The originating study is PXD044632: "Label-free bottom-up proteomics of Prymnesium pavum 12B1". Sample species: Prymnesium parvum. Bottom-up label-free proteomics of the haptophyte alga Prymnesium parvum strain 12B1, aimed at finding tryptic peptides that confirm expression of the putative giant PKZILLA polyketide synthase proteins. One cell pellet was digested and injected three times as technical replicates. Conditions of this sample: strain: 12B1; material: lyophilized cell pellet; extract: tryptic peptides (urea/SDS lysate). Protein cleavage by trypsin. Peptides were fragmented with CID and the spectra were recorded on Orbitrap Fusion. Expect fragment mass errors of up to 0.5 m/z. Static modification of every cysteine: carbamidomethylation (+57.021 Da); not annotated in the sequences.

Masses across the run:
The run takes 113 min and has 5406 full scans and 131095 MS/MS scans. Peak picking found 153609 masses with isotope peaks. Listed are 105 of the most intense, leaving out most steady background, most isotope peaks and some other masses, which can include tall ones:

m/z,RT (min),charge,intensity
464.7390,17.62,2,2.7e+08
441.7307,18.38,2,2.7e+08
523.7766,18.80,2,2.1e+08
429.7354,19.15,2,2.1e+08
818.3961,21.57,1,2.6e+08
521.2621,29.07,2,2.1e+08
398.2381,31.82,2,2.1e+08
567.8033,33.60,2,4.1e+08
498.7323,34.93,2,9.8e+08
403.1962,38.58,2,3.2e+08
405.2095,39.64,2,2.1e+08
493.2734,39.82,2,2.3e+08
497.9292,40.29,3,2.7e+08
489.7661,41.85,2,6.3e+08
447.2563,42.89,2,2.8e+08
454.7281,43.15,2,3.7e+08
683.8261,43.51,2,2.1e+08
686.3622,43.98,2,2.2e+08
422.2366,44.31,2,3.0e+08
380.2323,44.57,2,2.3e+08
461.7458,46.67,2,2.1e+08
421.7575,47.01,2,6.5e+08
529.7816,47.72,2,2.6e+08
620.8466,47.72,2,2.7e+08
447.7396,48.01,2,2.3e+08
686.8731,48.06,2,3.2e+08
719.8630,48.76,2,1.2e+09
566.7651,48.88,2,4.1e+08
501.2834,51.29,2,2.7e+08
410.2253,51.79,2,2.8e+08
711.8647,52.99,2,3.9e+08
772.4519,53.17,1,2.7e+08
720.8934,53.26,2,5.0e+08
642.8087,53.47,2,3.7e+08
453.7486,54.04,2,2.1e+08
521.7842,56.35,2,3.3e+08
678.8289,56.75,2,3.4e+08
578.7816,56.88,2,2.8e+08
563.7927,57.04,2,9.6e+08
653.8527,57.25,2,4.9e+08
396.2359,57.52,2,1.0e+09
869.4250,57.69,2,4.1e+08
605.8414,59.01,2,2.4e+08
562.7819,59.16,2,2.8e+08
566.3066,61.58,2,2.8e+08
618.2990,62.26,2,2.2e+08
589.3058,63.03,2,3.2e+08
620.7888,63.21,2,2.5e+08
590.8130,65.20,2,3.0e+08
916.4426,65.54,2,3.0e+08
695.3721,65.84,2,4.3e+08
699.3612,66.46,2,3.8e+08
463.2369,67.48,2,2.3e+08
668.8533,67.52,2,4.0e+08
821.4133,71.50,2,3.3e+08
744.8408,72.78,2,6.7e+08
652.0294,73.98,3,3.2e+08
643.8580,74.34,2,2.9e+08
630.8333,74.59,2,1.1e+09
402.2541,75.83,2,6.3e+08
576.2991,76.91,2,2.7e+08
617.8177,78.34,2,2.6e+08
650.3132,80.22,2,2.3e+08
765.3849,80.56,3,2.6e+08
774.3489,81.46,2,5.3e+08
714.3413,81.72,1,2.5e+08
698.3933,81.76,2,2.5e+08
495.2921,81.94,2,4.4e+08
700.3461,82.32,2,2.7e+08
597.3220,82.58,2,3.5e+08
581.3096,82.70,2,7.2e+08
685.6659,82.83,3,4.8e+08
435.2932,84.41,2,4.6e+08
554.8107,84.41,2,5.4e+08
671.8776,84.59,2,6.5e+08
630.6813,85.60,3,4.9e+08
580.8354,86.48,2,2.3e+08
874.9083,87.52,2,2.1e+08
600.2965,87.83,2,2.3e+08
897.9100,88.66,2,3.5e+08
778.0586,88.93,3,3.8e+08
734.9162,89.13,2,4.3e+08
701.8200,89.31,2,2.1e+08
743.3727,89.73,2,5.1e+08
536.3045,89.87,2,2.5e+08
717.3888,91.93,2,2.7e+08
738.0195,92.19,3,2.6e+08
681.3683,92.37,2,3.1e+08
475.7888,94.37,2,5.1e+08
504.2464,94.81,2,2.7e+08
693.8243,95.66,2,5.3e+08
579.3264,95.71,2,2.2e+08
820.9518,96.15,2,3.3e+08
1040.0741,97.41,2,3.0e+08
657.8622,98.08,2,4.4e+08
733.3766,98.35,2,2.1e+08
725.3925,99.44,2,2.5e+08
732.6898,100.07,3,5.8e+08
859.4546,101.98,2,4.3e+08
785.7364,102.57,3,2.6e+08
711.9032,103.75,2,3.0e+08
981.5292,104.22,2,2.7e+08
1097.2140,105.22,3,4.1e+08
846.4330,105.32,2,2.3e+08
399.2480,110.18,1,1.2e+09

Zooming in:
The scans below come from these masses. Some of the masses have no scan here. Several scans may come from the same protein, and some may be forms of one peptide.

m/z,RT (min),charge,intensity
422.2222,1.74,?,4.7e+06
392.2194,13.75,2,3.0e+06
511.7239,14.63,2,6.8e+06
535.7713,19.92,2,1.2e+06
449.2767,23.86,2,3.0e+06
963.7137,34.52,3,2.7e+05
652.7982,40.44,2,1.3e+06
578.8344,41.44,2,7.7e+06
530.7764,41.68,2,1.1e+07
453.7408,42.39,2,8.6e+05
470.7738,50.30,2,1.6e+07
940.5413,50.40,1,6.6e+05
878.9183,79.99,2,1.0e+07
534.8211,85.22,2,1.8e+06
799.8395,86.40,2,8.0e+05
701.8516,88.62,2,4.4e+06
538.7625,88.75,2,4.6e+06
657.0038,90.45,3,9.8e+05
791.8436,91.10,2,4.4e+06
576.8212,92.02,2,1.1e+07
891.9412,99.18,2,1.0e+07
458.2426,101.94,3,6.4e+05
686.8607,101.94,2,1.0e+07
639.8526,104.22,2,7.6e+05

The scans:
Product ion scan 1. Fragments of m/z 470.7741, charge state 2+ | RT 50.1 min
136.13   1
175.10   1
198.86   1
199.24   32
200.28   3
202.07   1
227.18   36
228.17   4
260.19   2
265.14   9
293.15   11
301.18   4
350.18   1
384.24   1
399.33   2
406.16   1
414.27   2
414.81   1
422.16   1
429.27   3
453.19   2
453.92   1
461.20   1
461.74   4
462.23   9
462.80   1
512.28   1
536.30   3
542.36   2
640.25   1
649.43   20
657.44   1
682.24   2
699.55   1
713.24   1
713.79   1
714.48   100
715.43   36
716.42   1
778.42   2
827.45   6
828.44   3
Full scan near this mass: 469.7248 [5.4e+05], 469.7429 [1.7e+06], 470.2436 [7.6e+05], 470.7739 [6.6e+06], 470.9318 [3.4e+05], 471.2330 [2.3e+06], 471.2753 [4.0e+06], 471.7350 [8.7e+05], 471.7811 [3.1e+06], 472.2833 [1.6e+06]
Fragment ions:
y3 +GPK	301.18
y4 +Q	429.27
y5 +I	542.36
y7 +GD	714.48
y8 +L	827.45
b2 +IL	227.18
a2	199.24
parent-H2O²⁺	461.74
y7+i	715.43
y8+i	828.44
Proposed peptide: ILGDIQGPK (0.99)
From: Pyruvate kinase (AB1Y20_019140, A0AB34JQV2)

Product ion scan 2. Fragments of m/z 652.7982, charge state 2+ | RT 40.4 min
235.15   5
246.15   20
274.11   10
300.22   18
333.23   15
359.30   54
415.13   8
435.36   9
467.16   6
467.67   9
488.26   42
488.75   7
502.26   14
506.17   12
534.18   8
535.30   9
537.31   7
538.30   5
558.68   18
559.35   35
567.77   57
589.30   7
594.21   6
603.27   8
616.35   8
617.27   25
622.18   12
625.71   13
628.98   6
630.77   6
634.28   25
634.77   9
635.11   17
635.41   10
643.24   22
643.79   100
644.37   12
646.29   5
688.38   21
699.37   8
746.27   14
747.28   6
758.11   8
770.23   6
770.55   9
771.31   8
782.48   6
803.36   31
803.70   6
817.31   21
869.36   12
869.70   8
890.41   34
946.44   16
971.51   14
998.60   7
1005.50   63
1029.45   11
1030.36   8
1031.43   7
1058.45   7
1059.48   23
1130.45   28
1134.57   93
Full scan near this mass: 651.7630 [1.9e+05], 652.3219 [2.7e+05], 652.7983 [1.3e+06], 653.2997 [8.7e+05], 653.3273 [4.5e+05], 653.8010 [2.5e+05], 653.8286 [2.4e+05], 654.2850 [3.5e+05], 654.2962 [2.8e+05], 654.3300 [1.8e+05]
Fragment ions:
y2 +AR	246.15
y3 +L	359.30
y4 +E	488.26
y5 +A	559.35
y6 +E	688.38
y7 +D	803.36
y8 +S	890.41
y9 +D	1005.50
y10 +E	1134.57
y10²⁺	567.77
b3 +AVE	300.22
b4 +D	415.13
b5 +S	502.26
b6 +D	617.27
b7 +E	746.27
b8 +A	817.31
b9 +E	946.44
b10 +L	1059.48
b11 +A	1130.45
a6	589.30
parent-H2O²⁺	643.79
b7+i	747.28
Proposed peptide: AVEDSDEAELAR (0.99)
From: Uncharacterized protein (AB1Y20_015769, A0AB34K2F5)

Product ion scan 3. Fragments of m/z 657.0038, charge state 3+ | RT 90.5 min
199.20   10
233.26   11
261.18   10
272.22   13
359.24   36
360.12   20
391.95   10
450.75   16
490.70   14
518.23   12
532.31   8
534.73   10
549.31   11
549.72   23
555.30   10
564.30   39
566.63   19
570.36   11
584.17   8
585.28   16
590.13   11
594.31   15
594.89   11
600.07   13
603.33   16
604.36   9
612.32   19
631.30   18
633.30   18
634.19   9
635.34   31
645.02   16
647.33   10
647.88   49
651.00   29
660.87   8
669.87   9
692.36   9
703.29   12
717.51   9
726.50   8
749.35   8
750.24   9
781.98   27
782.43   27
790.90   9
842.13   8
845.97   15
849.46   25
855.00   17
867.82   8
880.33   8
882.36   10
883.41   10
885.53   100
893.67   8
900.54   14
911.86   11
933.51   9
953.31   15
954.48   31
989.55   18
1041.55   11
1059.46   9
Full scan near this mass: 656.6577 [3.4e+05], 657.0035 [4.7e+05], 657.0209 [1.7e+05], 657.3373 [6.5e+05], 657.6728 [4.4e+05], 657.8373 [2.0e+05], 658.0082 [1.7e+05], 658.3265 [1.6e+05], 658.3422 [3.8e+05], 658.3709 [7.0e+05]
Fragment ions:
y5	564.30
y6 +A	635.34
y7 +F	782.43
y8 +T	883.41
y9²⁺ +P	490.70
y11²⁺ +KD	612.32
y12²⁺ +D	669.87
y13²⁺ +L	726.50
y14²⁺ +E	790.90
y15²⁺ +Q	855.00
b2 +FI	261.18
b4 +QE	518.23
b5 +L	631.30
b8 +DKD	989.55
b10²⁺ +PT	594.31
b12²⁺ +FA	703.29
b10-H2O²⁺	585.28
a5 or y11-H2O²⁺	603.33
b16²⁺ or y16²⁺	911.86
parent-H2O³⁺	651.00
Proposed peptide: FIQELDKDPTFAGNVFK (0.99)
From: cGMP-dependent protein kinase (AB1Y20_001430, A0AB34KDC2)

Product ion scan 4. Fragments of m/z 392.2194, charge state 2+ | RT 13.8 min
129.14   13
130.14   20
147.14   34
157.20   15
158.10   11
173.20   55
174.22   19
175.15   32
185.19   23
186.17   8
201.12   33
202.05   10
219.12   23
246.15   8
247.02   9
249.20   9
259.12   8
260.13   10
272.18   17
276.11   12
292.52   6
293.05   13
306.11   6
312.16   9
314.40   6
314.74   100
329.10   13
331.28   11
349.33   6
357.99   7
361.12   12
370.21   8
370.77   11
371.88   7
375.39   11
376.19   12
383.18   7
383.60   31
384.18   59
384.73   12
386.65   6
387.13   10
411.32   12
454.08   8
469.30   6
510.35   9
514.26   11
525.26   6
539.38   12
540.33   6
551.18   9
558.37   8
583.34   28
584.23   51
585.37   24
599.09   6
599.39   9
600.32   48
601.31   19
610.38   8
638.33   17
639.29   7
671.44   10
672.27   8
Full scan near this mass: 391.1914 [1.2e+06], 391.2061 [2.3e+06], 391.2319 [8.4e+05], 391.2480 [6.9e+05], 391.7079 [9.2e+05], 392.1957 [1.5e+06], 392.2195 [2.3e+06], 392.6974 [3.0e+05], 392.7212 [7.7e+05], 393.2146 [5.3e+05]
Fragment ions: no assignments
Proposed peptide: unknown

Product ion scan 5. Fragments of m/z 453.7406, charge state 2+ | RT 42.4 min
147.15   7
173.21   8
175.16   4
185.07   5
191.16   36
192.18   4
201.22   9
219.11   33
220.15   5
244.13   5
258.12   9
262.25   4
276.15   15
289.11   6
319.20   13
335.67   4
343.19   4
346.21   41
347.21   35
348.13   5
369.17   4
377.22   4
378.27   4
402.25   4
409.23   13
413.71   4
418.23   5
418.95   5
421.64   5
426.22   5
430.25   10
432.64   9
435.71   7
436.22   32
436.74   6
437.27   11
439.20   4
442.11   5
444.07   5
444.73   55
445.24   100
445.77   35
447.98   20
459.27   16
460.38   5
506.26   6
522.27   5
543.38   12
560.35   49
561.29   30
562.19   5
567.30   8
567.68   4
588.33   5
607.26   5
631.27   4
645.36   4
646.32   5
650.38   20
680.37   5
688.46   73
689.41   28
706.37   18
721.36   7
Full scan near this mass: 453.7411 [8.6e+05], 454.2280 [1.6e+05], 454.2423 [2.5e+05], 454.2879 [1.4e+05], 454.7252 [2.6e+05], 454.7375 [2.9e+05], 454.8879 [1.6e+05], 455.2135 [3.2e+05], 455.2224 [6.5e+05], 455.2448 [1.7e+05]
Fragment ions:
y1 +R	175.16
y2 +N	289.11
y3 +G	346.21
y4 +L	459.27
y5 +T	560.35
y6 +A	631.27
y7 +G	688.46
b2 +AF	219.11
b3 +G	276.15
y8-H2O²⁺	409.23
b2-H2O	201.22
b3-H2O	258.12
b5-H2O	430.25
a2	191.16
a4	319.20
b6-H2O or y5-NH3	543.38
parent-H2O²⁺	444.73
y4+i	460.38
y7+i	689.41
Proposed peptide: AFGATLGNR (0.99)
From: cGMP-dependent protein kinase (AB1Y20_001430, A0AB34KDC2)

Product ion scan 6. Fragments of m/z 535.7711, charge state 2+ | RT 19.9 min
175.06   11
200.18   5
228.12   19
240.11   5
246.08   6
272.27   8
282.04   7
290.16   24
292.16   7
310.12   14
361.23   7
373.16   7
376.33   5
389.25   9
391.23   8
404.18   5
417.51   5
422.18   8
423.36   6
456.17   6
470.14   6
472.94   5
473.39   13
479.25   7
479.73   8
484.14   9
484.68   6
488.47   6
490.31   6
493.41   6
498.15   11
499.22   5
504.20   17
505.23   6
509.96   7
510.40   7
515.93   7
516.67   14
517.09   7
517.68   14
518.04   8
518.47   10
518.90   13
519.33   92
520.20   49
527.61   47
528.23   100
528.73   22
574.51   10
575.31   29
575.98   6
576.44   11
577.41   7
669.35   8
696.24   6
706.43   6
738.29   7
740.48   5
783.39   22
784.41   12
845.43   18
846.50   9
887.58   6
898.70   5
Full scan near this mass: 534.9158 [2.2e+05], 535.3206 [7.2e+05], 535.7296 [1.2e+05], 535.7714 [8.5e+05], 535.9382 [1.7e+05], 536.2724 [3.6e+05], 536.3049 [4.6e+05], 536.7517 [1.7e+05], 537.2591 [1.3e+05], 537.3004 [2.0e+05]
Fragment ions: no assignments
Proposed peptide: no confident match

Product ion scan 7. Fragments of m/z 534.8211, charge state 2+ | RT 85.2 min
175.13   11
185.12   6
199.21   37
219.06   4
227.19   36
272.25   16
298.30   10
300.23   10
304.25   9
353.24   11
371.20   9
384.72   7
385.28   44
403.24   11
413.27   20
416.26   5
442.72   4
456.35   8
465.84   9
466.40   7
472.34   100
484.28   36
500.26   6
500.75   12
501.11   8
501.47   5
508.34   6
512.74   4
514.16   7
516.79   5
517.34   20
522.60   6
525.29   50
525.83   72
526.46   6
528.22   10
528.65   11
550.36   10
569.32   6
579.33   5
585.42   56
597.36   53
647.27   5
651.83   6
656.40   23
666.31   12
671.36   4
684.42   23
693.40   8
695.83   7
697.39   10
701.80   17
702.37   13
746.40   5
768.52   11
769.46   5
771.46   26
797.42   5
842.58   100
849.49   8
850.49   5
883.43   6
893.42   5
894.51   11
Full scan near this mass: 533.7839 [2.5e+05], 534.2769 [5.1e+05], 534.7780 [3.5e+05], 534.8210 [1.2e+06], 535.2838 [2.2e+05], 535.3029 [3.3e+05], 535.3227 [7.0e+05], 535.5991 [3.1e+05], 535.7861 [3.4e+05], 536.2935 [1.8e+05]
Fragment ions:
y1 +R	175.13
y2 +P	272.25
y3 +V	371.20
y4 +T	472.34
y6 +LA	656.40
y7 +D	771.46
y8 +A	842.58
b2 +LL	227.19
b3 +A	298.30
b4 +D	413.27
b6 +LA	597.36
b8 +TV	797.42
b9 +P	894.51
y3-H2O	353.24
b5-H2O	508.34
b6-H2O	579.33
a2	199.21
a4	385.28
parent-H2O²⁺	525.83
Proposed peptide: LLADLATVPR (0.98)
From: Uncharacterized protein (AB1Y20_016082, A0AB34JYJ4)

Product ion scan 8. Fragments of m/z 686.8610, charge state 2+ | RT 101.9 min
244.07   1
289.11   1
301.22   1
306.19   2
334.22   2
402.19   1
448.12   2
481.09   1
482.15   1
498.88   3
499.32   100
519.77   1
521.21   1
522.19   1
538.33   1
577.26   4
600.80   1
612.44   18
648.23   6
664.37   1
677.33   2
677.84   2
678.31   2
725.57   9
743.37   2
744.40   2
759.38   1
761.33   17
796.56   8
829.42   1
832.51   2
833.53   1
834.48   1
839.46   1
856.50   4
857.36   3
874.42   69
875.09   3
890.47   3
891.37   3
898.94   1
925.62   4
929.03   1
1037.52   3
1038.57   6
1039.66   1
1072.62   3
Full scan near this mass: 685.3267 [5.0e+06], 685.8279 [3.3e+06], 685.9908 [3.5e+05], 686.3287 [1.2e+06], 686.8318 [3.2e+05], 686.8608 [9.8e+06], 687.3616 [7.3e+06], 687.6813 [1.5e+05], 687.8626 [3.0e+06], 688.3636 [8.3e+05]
Fragment ions:
y4	499.32
y5 +I	612.44
y6 +L	725.57
y7 +A	796.56
y8 +E	925.62
y9 +F	1072.62
b5	577.26
b6 +A	648.23
b7 +L	761.33
b8 +I	874.42
b7-NH3	744.40
b8-H2O	856.50
Proposed peptide: DGQFEALIPNIR (0.99)
From: Pyruvate kinase (AB1Y20_019140, A0AB34JQV2)

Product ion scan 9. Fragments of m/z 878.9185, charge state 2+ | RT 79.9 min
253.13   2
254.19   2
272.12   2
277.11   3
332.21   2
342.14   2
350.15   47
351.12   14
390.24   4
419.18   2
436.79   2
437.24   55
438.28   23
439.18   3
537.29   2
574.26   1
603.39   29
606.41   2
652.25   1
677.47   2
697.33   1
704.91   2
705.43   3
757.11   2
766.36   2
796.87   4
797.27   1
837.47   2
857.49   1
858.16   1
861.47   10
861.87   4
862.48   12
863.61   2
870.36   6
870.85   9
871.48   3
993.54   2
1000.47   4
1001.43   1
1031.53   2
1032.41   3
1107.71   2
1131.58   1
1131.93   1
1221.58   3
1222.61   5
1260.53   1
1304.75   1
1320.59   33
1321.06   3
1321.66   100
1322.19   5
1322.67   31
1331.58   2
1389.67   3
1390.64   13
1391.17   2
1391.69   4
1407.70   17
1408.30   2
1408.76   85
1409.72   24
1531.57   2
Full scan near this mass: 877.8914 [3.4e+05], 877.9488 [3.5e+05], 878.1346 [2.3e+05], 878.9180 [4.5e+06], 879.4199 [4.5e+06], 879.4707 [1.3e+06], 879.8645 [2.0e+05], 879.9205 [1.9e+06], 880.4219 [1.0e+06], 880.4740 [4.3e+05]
Fragment ions:
y2 +SF	253.13
y3 +P	350.15
y4 +S	437.24
b11	1221.58
b12 +V	1320.59
b13 +S	1407.70
y3-H2O	332.21
y4-H2O	419.18
b13-H2O	1389.67
b13-NH3	1390.64
parent-NH3²⁺	870.85
y3+i	351.12
Proposed peptide: IIAEAEVHENDVSPSF (0.90)
From: Pyruvate kinase (AB1Y20_019140, A0AB34JQV2)

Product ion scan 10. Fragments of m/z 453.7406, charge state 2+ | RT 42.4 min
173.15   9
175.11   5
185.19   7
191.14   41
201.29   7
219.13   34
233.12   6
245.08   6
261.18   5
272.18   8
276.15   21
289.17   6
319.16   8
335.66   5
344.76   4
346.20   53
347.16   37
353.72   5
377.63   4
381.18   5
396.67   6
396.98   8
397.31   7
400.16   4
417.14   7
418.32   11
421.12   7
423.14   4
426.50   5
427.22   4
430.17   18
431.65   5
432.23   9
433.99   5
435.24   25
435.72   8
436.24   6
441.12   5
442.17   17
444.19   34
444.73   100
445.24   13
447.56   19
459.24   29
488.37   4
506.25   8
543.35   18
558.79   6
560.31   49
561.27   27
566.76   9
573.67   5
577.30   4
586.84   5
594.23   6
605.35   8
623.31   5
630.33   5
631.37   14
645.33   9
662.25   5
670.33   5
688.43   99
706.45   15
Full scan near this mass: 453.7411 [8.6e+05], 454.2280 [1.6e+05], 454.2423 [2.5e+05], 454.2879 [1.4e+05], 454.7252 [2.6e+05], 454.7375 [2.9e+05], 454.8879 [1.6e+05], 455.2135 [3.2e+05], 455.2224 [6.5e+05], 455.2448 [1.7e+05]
Same precursor as scan 5 and at about the same time. The peaks in common include that scan's b3, y1, y2, y3, y4, y5, y6 and y7.
Fragment ions:
y1 +R	175.11
y2 +N	289.17
y3 +G	346.20
y4 +L	459.24
y5 +T	560.31
y6 +A	631.37
y7 +G	688.43
y8²⁺ +F	418.32
b2 +AF	219.13
b3 +G	276.15
y7-H2O	670.33
b5-H2O	430.17
a2	191.14
a4	319.16
b6-H2O or y5-NH3	543.35
parent-H2O²⁺	444.73
Proposed peptide: AFGATLGNR (0.99)
From: cGMP-dependent protein kinase (AB1Y20_001430, A0AB34KDC2)

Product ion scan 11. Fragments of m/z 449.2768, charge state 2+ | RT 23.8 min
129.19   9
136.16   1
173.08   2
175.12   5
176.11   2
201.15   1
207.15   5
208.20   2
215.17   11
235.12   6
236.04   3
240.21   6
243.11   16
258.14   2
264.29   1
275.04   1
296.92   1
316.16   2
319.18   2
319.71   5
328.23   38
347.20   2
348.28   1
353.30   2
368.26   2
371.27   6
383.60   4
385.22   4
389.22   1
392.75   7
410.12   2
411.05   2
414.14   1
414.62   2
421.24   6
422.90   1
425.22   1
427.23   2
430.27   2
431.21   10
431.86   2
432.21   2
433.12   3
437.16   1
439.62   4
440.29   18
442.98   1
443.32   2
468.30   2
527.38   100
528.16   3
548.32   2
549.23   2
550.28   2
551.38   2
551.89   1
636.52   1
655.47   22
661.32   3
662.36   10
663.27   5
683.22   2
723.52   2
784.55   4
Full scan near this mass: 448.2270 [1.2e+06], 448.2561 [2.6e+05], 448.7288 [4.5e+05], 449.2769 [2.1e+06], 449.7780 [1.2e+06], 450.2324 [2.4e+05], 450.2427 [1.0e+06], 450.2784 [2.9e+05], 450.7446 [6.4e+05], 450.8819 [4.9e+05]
Fragment ions:
y1 +R	175.12
y4 +AAL	430.27
y5 +P	527.38
y6 +K	655.47
y6²⁺	328.23
y7 +E	784.55
y7²⁺	392.75
b2 +IE	243.11
b3 +K	371.27
a2	215.17
Proposed peptide: IEKPAALR (0.99)
From: Pyruvate kinase (AB1Y20_019140, A0AB34JQV2)

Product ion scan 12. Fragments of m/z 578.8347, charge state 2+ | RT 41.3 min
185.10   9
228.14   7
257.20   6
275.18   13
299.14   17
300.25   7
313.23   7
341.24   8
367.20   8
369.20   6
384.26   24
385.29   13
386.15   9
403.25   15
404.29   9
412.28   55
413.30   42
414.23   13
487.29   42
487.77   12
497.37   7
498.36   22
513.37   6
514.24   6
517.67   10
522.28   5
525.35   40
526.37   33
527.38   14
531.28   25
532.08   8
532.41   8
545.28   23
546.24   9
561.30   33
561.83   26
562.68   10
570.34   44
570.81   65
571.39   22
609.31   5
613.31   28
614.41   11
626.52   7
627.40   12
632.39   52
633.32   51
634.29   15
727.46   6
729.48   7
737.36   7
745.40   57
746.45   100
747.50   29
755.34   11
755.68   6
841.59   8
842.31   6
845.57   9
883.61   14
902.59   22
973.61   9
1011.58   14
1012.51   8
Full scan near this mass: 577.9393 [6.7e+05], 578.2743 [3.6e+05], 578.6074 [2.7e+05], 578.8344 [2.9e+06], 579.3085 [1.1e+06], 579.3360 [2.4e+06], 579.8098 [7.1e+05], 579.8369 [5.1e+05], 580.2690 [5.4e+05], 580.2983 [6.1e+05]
Fragment ions:
y2 +QK	275.18
y3 +Q	403.25
y4 +Q	531.28
y5 +T	632.39
y6 +L	745.40
y10²⁺	522.28
b2 +LA	185.10
b4 +AG	313.23
b5 +V	412.28
b6 +L	525.35
b7 +T	626.52
y2-H2O	257.20
y6-H2O	727.46
b8-NH3	737.36
a3	228.14
a5	384.26
a6	497.37
parent-NH3²⁺	570.81
Proposed peptide: LAAGVLTQQQK (0.99)
From: ADP,ATP carrier protein (AB1Y20_020395, A0AB34JUH6)

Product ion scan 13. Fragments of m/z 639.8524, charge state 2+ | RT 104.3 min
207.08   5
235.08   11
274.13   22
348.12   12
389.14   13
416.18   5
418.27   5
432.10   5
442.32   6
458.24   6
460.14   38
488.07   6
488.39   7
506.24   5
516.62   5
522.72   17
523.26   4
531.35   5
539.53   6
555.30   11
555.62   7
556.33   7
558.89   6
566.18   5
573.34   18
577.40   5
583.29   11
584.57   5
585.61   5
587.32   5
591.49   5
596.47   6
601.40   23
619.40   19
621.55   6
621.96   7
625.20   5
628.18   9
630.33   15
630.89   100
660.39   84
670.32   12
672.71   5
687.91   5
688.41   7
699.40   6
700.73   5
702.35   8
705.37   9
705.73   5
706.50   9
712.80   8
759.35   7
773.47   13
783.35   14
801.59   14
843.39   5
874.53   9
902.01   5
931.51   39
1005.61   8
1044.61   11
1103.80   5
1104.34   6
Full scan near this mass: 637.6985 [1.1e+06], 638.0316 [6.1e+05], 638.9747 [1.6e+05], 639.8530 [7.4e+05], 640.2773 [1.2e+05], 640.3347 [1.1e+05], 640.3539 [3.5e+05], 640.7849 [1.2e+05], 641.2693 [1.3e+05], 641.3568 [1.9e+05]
Fragment ions:
y2 +VR	274.13
y3 +D	389.14
y4 +A	460.14
y5 +L	573.34
y6 +S	660.39
y7 +L	773.47
y8 +T	874.53
y9 +G	931.51
y10 +L	1044.61
y10²⁺	522.72
y11²⁺ +F	596.47
b2 +SF	235.08
b3 +L	348.12
b5 +GT	506.24
b6 +L	619.40
b7 +S	706.50
b10 +LAD	1005.61
y4-H2O	442.32
y5-H2O	555.30
b5-H2O	488.39
b6-H2O	601.40
b7-H2O	688.41
a2	207.08
parent-H2O²⁺	630.89
Proposed peptide: SFLGTLSLADVR (0.99)
From: 3-dehydroquinate synthase domain-containing protein (AB1Y20_007421, A0AB34IXY0)

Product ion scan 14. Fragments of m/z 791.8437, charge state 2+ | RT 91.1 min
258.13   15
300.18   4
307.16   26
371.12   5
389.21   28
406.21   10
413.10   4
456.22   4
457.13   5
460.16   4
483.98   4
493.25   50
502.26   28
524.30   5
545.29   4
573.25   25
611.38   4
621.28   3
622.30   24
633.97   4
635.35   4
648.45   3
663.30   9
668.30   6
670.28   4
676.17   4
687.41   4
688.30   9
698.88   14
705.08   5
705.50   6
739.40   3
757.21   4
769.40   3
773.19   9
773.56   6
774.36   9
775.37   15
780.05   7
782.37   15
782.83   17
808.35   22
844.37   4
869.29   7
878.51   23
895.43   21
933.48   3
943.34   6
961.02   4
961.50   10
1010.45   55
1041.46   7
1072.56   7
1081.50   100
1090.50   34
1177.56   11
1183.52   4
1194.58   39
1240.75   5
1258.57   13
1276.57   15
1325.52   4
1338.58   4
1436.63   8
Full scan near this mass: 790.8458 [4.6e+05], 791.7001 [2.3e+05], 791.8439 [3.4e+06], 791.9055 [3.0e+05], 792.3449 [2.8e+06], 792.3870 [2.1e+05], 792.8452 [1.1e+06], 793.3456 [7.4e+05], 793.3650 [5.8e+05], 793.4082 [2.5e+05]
Fragment ions:
y2 +CK	307.16
y3 +V	406.21
y4 +S	493.25
y5 +E	622.30
y6 +W	808.35
y7 +S	895.43
y8 +D	1010.45
y9 +A	1081.50
y10 +I	1194.58
y11 +M	1325.52
y11²⁺	663.30
y12²⁺ +A	698.88
b3 +DAA	258.13
b4 +M	389.21
b5 +I	502.26
b6 +A	573.25
b7 +D	688.30
b8 +S	775.37
b9 +W	961.50
b10 +E	1090.50
b12 +SV	1276.57
b13 +C	1436.63
b4-H2O	371.12
b7-H2O	670.28
b9-H2O	943.34
b10-H2O	1072.56
b12-H2O	1258.57
a6	545.29
a9	933.48
b11 or y10-NH3	1177.56
parent-H2O²⁺	782.83
Proposed peptide: DAAMIADSWESVCK (0.99)
From: Clathrin light chain (AB1Y20_006452, A0AB34IZU8)

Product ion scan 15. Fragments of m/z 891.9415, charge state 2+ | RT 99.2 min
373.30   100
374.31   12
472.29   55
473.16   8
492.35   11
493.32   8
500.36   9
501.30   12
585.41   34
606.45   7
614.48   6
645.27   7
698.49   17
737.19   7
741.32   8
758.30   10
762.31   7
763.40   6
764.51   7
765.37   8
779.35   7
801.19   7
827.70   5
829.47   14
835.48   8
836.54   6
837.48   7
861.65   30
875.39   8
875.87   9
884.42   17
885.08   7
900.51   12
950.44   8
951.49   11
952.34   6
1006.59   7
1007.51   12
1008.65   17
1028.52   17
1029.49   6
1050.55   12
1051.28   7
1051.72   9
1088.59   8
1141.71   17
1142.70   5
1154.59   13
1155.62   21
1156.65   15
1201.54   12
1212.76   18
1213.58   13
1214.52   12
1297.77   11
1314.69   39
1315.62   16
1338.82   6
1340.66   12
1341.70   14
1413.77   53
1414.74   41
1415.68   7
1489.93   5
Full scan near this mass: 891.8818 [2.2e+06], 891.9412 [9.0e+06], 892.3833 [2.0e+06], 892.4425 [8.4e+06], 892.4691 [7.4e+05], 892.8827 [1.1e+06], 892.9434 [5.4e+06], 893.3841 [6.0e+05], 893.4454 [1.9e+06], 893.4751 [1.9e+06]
Fragment ions: no assignments
Proposed peptide: unidentified

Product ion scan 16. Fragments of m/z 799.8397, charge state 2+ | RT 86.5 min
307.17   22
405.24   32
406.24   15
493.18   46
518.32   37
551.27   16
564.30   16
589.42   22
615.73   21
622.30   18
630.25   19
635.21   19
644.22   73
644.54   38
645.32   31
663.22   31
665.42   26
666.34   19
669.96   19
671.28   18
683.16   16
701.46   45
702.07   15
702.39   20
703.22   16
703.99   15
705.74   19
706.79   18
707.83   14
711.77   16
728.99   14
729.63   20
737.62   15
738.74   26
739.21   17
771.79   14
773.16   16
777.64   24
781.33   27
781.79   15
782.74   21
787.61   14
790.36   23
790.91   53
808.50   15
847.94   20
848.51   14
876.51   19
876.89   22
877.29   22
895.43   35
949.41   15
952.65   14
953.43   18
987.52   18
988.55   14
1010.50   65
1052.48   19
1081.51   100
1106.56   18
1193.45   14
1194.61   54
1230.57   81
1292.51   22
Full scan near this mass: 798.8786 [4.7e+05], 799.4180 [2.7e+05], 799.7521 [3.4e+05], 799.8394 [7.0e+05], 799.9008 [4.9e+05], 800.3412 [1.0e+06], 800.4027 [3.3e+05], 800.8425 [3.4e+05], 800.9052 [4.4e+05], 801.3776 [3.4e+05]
Compared with scan 14, this peptide measures about 15.99 Da heavier. Shared peaks include that scan's y2, y4, y5, y6, y7, y8, y9 and y10. Shifted by that mass: that scan's b4 to 405.24, b5 to 518.32, b6 to 589.42, b10 to 1106.56, b12 to 1292.51.
Fragment ions:
y2 +CK	307.17
y4 +SV	493.18
y5 +E	622.30
y6 +W	808.50
y7 +S	895.43
y8 +D	1010.50
y9 +A	1081.51
y10 +I	1194.61
b4	405.24
b5 +I	518.32
b6 +A	589.42
b10	1106.56
b11 +S	1193.45
b12 +V	1292.51
parent-H2O²⁺	790.91
Proposed peptide: DAAM[Oxidation]IADSWESVCK (0.99)
From: Clathrin light chain (AB1Y20_006452, A0AB34IZU8)

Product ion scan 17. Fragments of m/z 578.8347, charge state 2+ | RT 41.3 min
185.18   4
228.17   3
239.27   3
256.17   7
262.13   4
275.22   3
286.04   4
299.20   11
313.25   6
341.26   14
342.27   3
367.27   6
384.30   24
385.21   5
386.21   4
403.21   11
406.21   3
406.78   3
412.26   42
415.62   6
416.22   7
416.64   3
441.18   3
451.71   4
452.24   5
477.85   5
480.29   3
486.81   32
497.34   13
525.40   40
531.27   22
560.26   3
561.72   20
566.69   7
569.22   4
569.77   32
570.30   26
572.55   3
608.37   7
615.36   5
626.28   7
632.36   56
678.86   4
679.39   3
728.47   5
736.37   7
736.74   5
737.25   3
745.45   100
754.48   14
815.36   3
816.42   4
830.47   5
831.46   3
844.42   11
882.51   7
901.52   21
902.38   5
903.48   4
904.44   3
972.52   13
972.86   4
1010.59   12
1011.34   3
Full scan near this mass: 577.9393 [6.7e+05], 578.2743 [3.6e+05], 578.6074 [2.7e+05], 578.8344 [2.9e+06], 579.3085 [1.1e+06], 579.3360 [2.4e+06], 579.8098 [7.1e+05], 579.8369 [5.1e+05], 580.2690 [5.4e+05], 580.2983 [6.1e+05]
Same precursor as scan 12 and at about the same time. Shared peaks include that scan's b4, b5, b6, y2, y3, y4, y5 and y6.
Fragment ions:
y2 +QK	275.22
y3 +Q	403.21
y4 +Q	531.27
y5 +T	632.36
y6 +L	745.45
y7 +V	844.42
y8 +G	901.52
y9 +A	972.52
y9²⁺	486.81
b2 +LA	185.18
b3 +A	256.17
b4 +G	313.25
b5 +V	412.26
b6 +L	525.40
b8 +TQ	754.48
b9 +Q	882.51
b10 +Q	1010.59
y5-NH3	615.36
y6-NH3	728.47
b7-H2O	608.37
b8-H2O	736.37
a3	228.17
a5	384.30
a6	497.34
parent-H2O²⁺	569.77
y8+i	902.38
Proposed peptide: LAAGVLTQQQK (0.99)
From: ADP,ATP carrier protein (AB1Y20_020395, A0AB34JUH6)

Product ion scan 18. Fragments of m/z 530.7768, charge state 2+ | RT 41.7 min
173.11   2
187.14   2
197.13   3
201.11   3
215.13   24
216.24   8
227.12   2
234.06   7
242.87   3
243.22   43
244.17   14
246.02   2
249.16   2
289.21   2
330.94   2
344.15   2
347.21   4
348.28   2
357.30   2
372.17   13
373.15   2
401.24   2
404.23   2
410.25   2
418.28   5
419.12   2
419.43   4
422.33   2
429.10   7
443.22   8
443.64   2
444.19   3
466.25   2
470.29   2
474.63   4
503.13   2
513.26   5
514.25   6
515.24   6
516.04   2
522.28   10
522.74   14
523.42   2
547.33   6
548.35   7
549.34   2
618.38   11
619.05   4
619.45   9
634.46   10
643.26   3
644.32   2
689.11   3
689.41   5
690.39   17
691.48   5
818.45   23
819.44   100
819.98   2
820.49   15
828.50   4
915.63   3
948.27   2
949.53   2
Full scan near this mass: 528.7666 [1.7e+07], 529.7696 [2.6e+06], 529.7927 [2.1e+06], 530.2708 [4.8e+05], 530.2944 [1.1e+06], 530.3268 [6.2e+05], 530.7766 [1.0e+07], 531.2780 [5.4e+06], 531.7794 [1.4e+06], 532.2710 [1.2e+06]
Fragment ions:
y2 +SK	234.06
y3 +L	347.21
y4 +A	418.28
y5 +E	547.33
y6 +A	618.38
y7 +A	689.41
y8 +E	818.45
b2 +LE	243.22
b3 +E	372.17
b4 +A	443.22
b5 +A	514.25
b6 +E	643.26
a2	215.13
parent-NH3²⁺	522.74
b3+i	373.15
y4+i	419.12
Proposed peptide: LEEAAEALSK (0.99)
From: Clathrin light chain (AB1Y20_006452, A0AB34IZU8)

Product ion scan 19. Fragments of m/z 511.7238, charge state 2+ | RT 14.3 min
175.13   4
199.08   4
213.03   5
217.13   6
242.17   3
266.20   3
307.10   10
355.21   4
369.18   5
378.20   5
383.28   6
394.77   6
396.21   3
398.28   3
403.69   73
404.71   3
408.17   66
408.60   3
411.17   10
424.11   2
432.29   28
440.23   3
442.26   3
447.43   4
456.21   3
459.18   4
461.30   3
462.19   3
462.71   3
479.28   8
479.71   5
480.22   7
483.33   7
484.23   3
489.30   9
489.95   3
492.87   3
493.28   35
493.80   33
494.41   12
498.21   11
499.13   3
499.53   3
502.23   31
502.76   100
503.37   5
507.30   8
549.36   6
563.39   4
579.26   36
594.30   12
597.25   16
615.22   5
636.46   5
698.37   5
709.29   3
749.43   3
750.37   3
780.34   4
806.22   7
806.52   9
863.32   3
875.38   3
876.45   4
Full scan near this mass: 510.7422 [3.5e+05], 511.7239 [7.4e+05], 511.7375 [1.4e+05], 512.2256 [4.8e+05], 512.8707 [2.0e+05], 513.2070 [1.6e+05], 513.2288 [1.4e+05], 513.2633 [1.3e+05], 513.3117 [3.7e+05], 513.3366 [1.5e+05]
Fragment ions:
y2 +CK	307.10
y3 +T	408.17
y4 +V	507.30
y5 +S	594.30
y6 +D	709.29
y7 +P	806.52
y7²⁺	403.69
b2 +ES	217.13
b6	615.22
y4-H2O	489.30
y8-H2O	875.38
b2-H2O	199.08
b4-H2O	411.17
b5-H2O	498.21
b6-H2O	597.25
b7-H2O	698.37
parent-H2O²⁺	502.76
b5-H2O+i	499.13
Proposed peptide: ESPDSVTCK (0.99)
From: Pyruvate kinase (AB1Y20_019140, A0AB34JQV2)

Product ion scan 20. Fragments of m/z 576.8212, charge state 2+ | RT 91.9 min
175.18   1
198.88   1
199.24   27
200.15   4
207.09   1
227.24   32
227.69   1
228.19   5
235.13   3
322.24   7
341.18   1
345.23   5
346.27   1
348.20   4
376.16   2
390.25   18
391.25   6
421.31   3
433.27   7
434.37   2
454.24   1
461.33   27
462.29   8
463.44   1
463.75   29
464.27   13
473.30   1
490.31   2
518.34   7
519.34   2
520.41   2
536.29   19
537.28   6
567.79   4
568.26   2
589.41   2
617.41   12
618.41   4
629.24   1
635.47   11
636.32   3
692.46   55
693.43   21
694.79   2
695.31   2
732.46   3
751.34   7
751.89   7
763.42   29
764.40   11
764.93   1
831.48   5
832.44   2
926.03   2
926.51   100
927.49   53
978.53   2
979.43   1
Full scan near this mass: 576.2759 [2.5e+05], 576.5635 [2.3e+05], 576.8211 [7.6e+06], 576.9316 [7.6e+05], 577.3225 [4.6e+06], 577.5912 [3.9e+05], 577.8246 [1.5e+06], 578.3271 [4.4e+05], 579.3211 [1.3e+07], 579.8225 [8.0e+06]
Fragment ions:
y1 +R	175.18
y2 +F	322.24
y3 +V	421.31
y4 +D	536.29
y5 +V	635.47
y6 +G	692.46
y7 +A	763.42
y8 +Y	926.51
y8²⁺	463.75
b2 +LI	227.24
b3 +Y	390.25
b4 +A	461.33
b6 +GV	617.41
b7 +D	732.46
b8 +V	831.48
b9 +F	978.53
a2	199.24
a4	433.27
a5	490.31
parent-H2O²⁺	567.79
b3+i	391.25
b4+i	462.29
y4+i	537.28
y5+i	636.32
y6+i	693.43
y7+i	764.40
b8+i	832.44
y8+i	927.49
b9+i	979.43
Proposed peptide: LIYAGVDVFR (0.99)
From: Pyruvate kinase (AB1Y20_019140, A0AB34JQV2)

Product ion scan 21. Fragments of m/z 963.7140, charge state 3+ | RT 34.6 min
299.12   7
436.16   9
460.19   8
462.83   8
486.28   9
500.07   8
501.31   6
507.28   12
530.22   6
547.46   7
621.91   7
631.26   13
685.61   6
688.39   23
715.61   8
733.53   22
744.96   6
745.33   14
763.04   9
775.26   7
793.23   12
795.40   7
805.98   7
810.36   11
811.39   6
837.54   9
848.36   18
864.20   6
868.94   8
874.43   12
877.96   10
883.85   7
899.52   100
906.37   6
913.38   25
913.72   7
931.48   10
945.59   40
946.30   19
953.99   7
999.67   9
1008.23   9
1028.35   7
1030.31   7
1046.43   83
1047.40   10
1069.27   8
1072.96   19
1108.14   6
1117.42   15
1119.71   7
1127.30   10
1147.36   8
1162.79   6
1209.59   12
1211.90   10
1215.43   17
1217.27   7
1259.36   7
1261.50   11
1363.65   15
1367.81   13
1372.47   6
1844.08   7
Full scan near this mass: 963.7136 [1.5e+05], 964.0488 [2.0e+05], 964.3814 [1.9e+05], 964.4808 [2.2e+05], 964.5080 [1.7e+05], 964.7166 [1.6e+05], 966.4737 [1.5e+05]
Fragment ions:
y6	460.19
y8 +GN	631.26
y9 +G	688.39
y10 +G	745.33
y11 +E	874.43
y13 +GD	1046.43
y14 +A	1117.42
y16 +GS	1261.50
y21²⁺	953.99
y24²⁺ +EEE	1147.36
y25²⁺ +E	1211.90
b5²⁺	299.12
b11²⁺	685.61
b18²⁺	1008.23
b19²⁺ +E	1072.96
b23²⁺	1215.43
y13-H2O	1028.35
y21-NH3²⁺	945.59
b15-H2O²⁺	877.96
b16-H2O²⁺	913.38
y13+i	1047.40
Proposed peptide: VHTEEEEEEEEEEGSAGDEGGGNGGGAAK (0.90)
From: Uncharacterized protein (AB1Y20_010412, A0AB34IP73)

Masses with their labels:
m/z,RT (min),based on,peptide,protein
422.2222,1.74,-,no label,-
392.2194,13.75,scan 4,no label,-
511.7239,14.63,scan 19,ESPDSVTCK,Pyruvate kinase (A0AB34JQV2)
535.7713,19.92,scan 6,no label,-
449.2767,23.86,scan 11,IEKPAALR,Pyruvate kinase (A0AB34JQV2)
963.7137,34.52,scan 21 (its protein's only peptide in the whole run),VHTEEEEEEEEEEGSAGDEGGGNGGGAAK,Uncharacterized protein (A0AB34IP73) (rests on one peptide)
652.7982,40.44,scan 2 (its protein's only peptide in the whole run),AVEDSDEAELAR,Uncharacterized protein (A0AB34K2F5) (rests on one peptide)
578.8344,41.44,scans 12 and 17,LAAGVLTQQQK,"ADP,ATP carrier protein (A0AB34JUH6)"
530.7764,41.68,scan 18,LEEAAEALSK,Clathrin light chain (A0AB34IZU8)
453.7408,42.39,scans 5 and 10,AFGATLGNR,cGMP-dependent protein kinase (A0AB34KDC2)
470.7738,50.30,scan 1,ILGDIQGPK,Pyruvate kinase (A0AB34JQV2)
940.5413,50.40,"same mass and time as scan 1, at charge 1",ILGDIQGPK,Pyruvate kinase (A0AB34JQV2)
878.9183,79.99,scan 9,IIAEAEVHENDVSPSF,Pyruvate kinase (A0AB34JQV2)
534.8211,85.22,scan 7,LLADLATVPR,Uncharacterized protein (A0AB34JYJ4)
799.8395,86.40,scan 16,DAAM[Oxidation]IADSWESVCK,Clathrin light chain (A0AB34IZU8)
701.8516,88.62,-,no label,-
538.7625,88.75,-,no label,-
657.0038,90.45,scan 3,FIQELDKDPTFAGNVFK,cGMP-dependent protein kinase (A0AB34KDC2)
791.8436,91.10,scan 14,DAAMIADSWESVCK,Clathrin light chain (A0AB34IZU8)
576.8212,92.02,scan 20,LIYAGVDVFR,Pyruvate kinase (A0AB34JQV2)
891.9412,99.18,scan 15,no label,-
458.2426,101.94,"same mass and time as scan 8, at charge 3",DGQFEALIPNIR,Pyruvate kinase (A0AB34JQV2)
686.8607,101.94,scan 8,DGQFEALIPNIR,Pyruvate kinase (A0AB34JQV2)
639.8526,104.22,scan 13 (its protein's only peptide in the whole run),SFLGTLSLADVR,3-dehydroquinate synthase domain-containing protein (A0AB34IXY0) (rests on one peptide)

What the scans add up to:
- Scans 1, 8, 9, 11, 19 and 20: 6 peptides of Pyruvate kinase (AB1Y20_019140, A0AB34JQV2). These scans cover residues 88-97, 105-116, 128-136, 209-217, 296-303 and 406-421 of its 421 residues.
- Scans 3, 5 and 10: 2 peptides of cGMP-dependent protein kinase (AB1Y20_001430, A0AB34KDC2). These scans cover residues 248-264 and 1073-1081 of its 1133 residues.
- Scans 14, 16 and 18: 2 peptides of Clathrin light chain (AB1Y20_006452, A0AB34IZU8). These scans cover residues 150-159 and 187-200 of its 229 residues.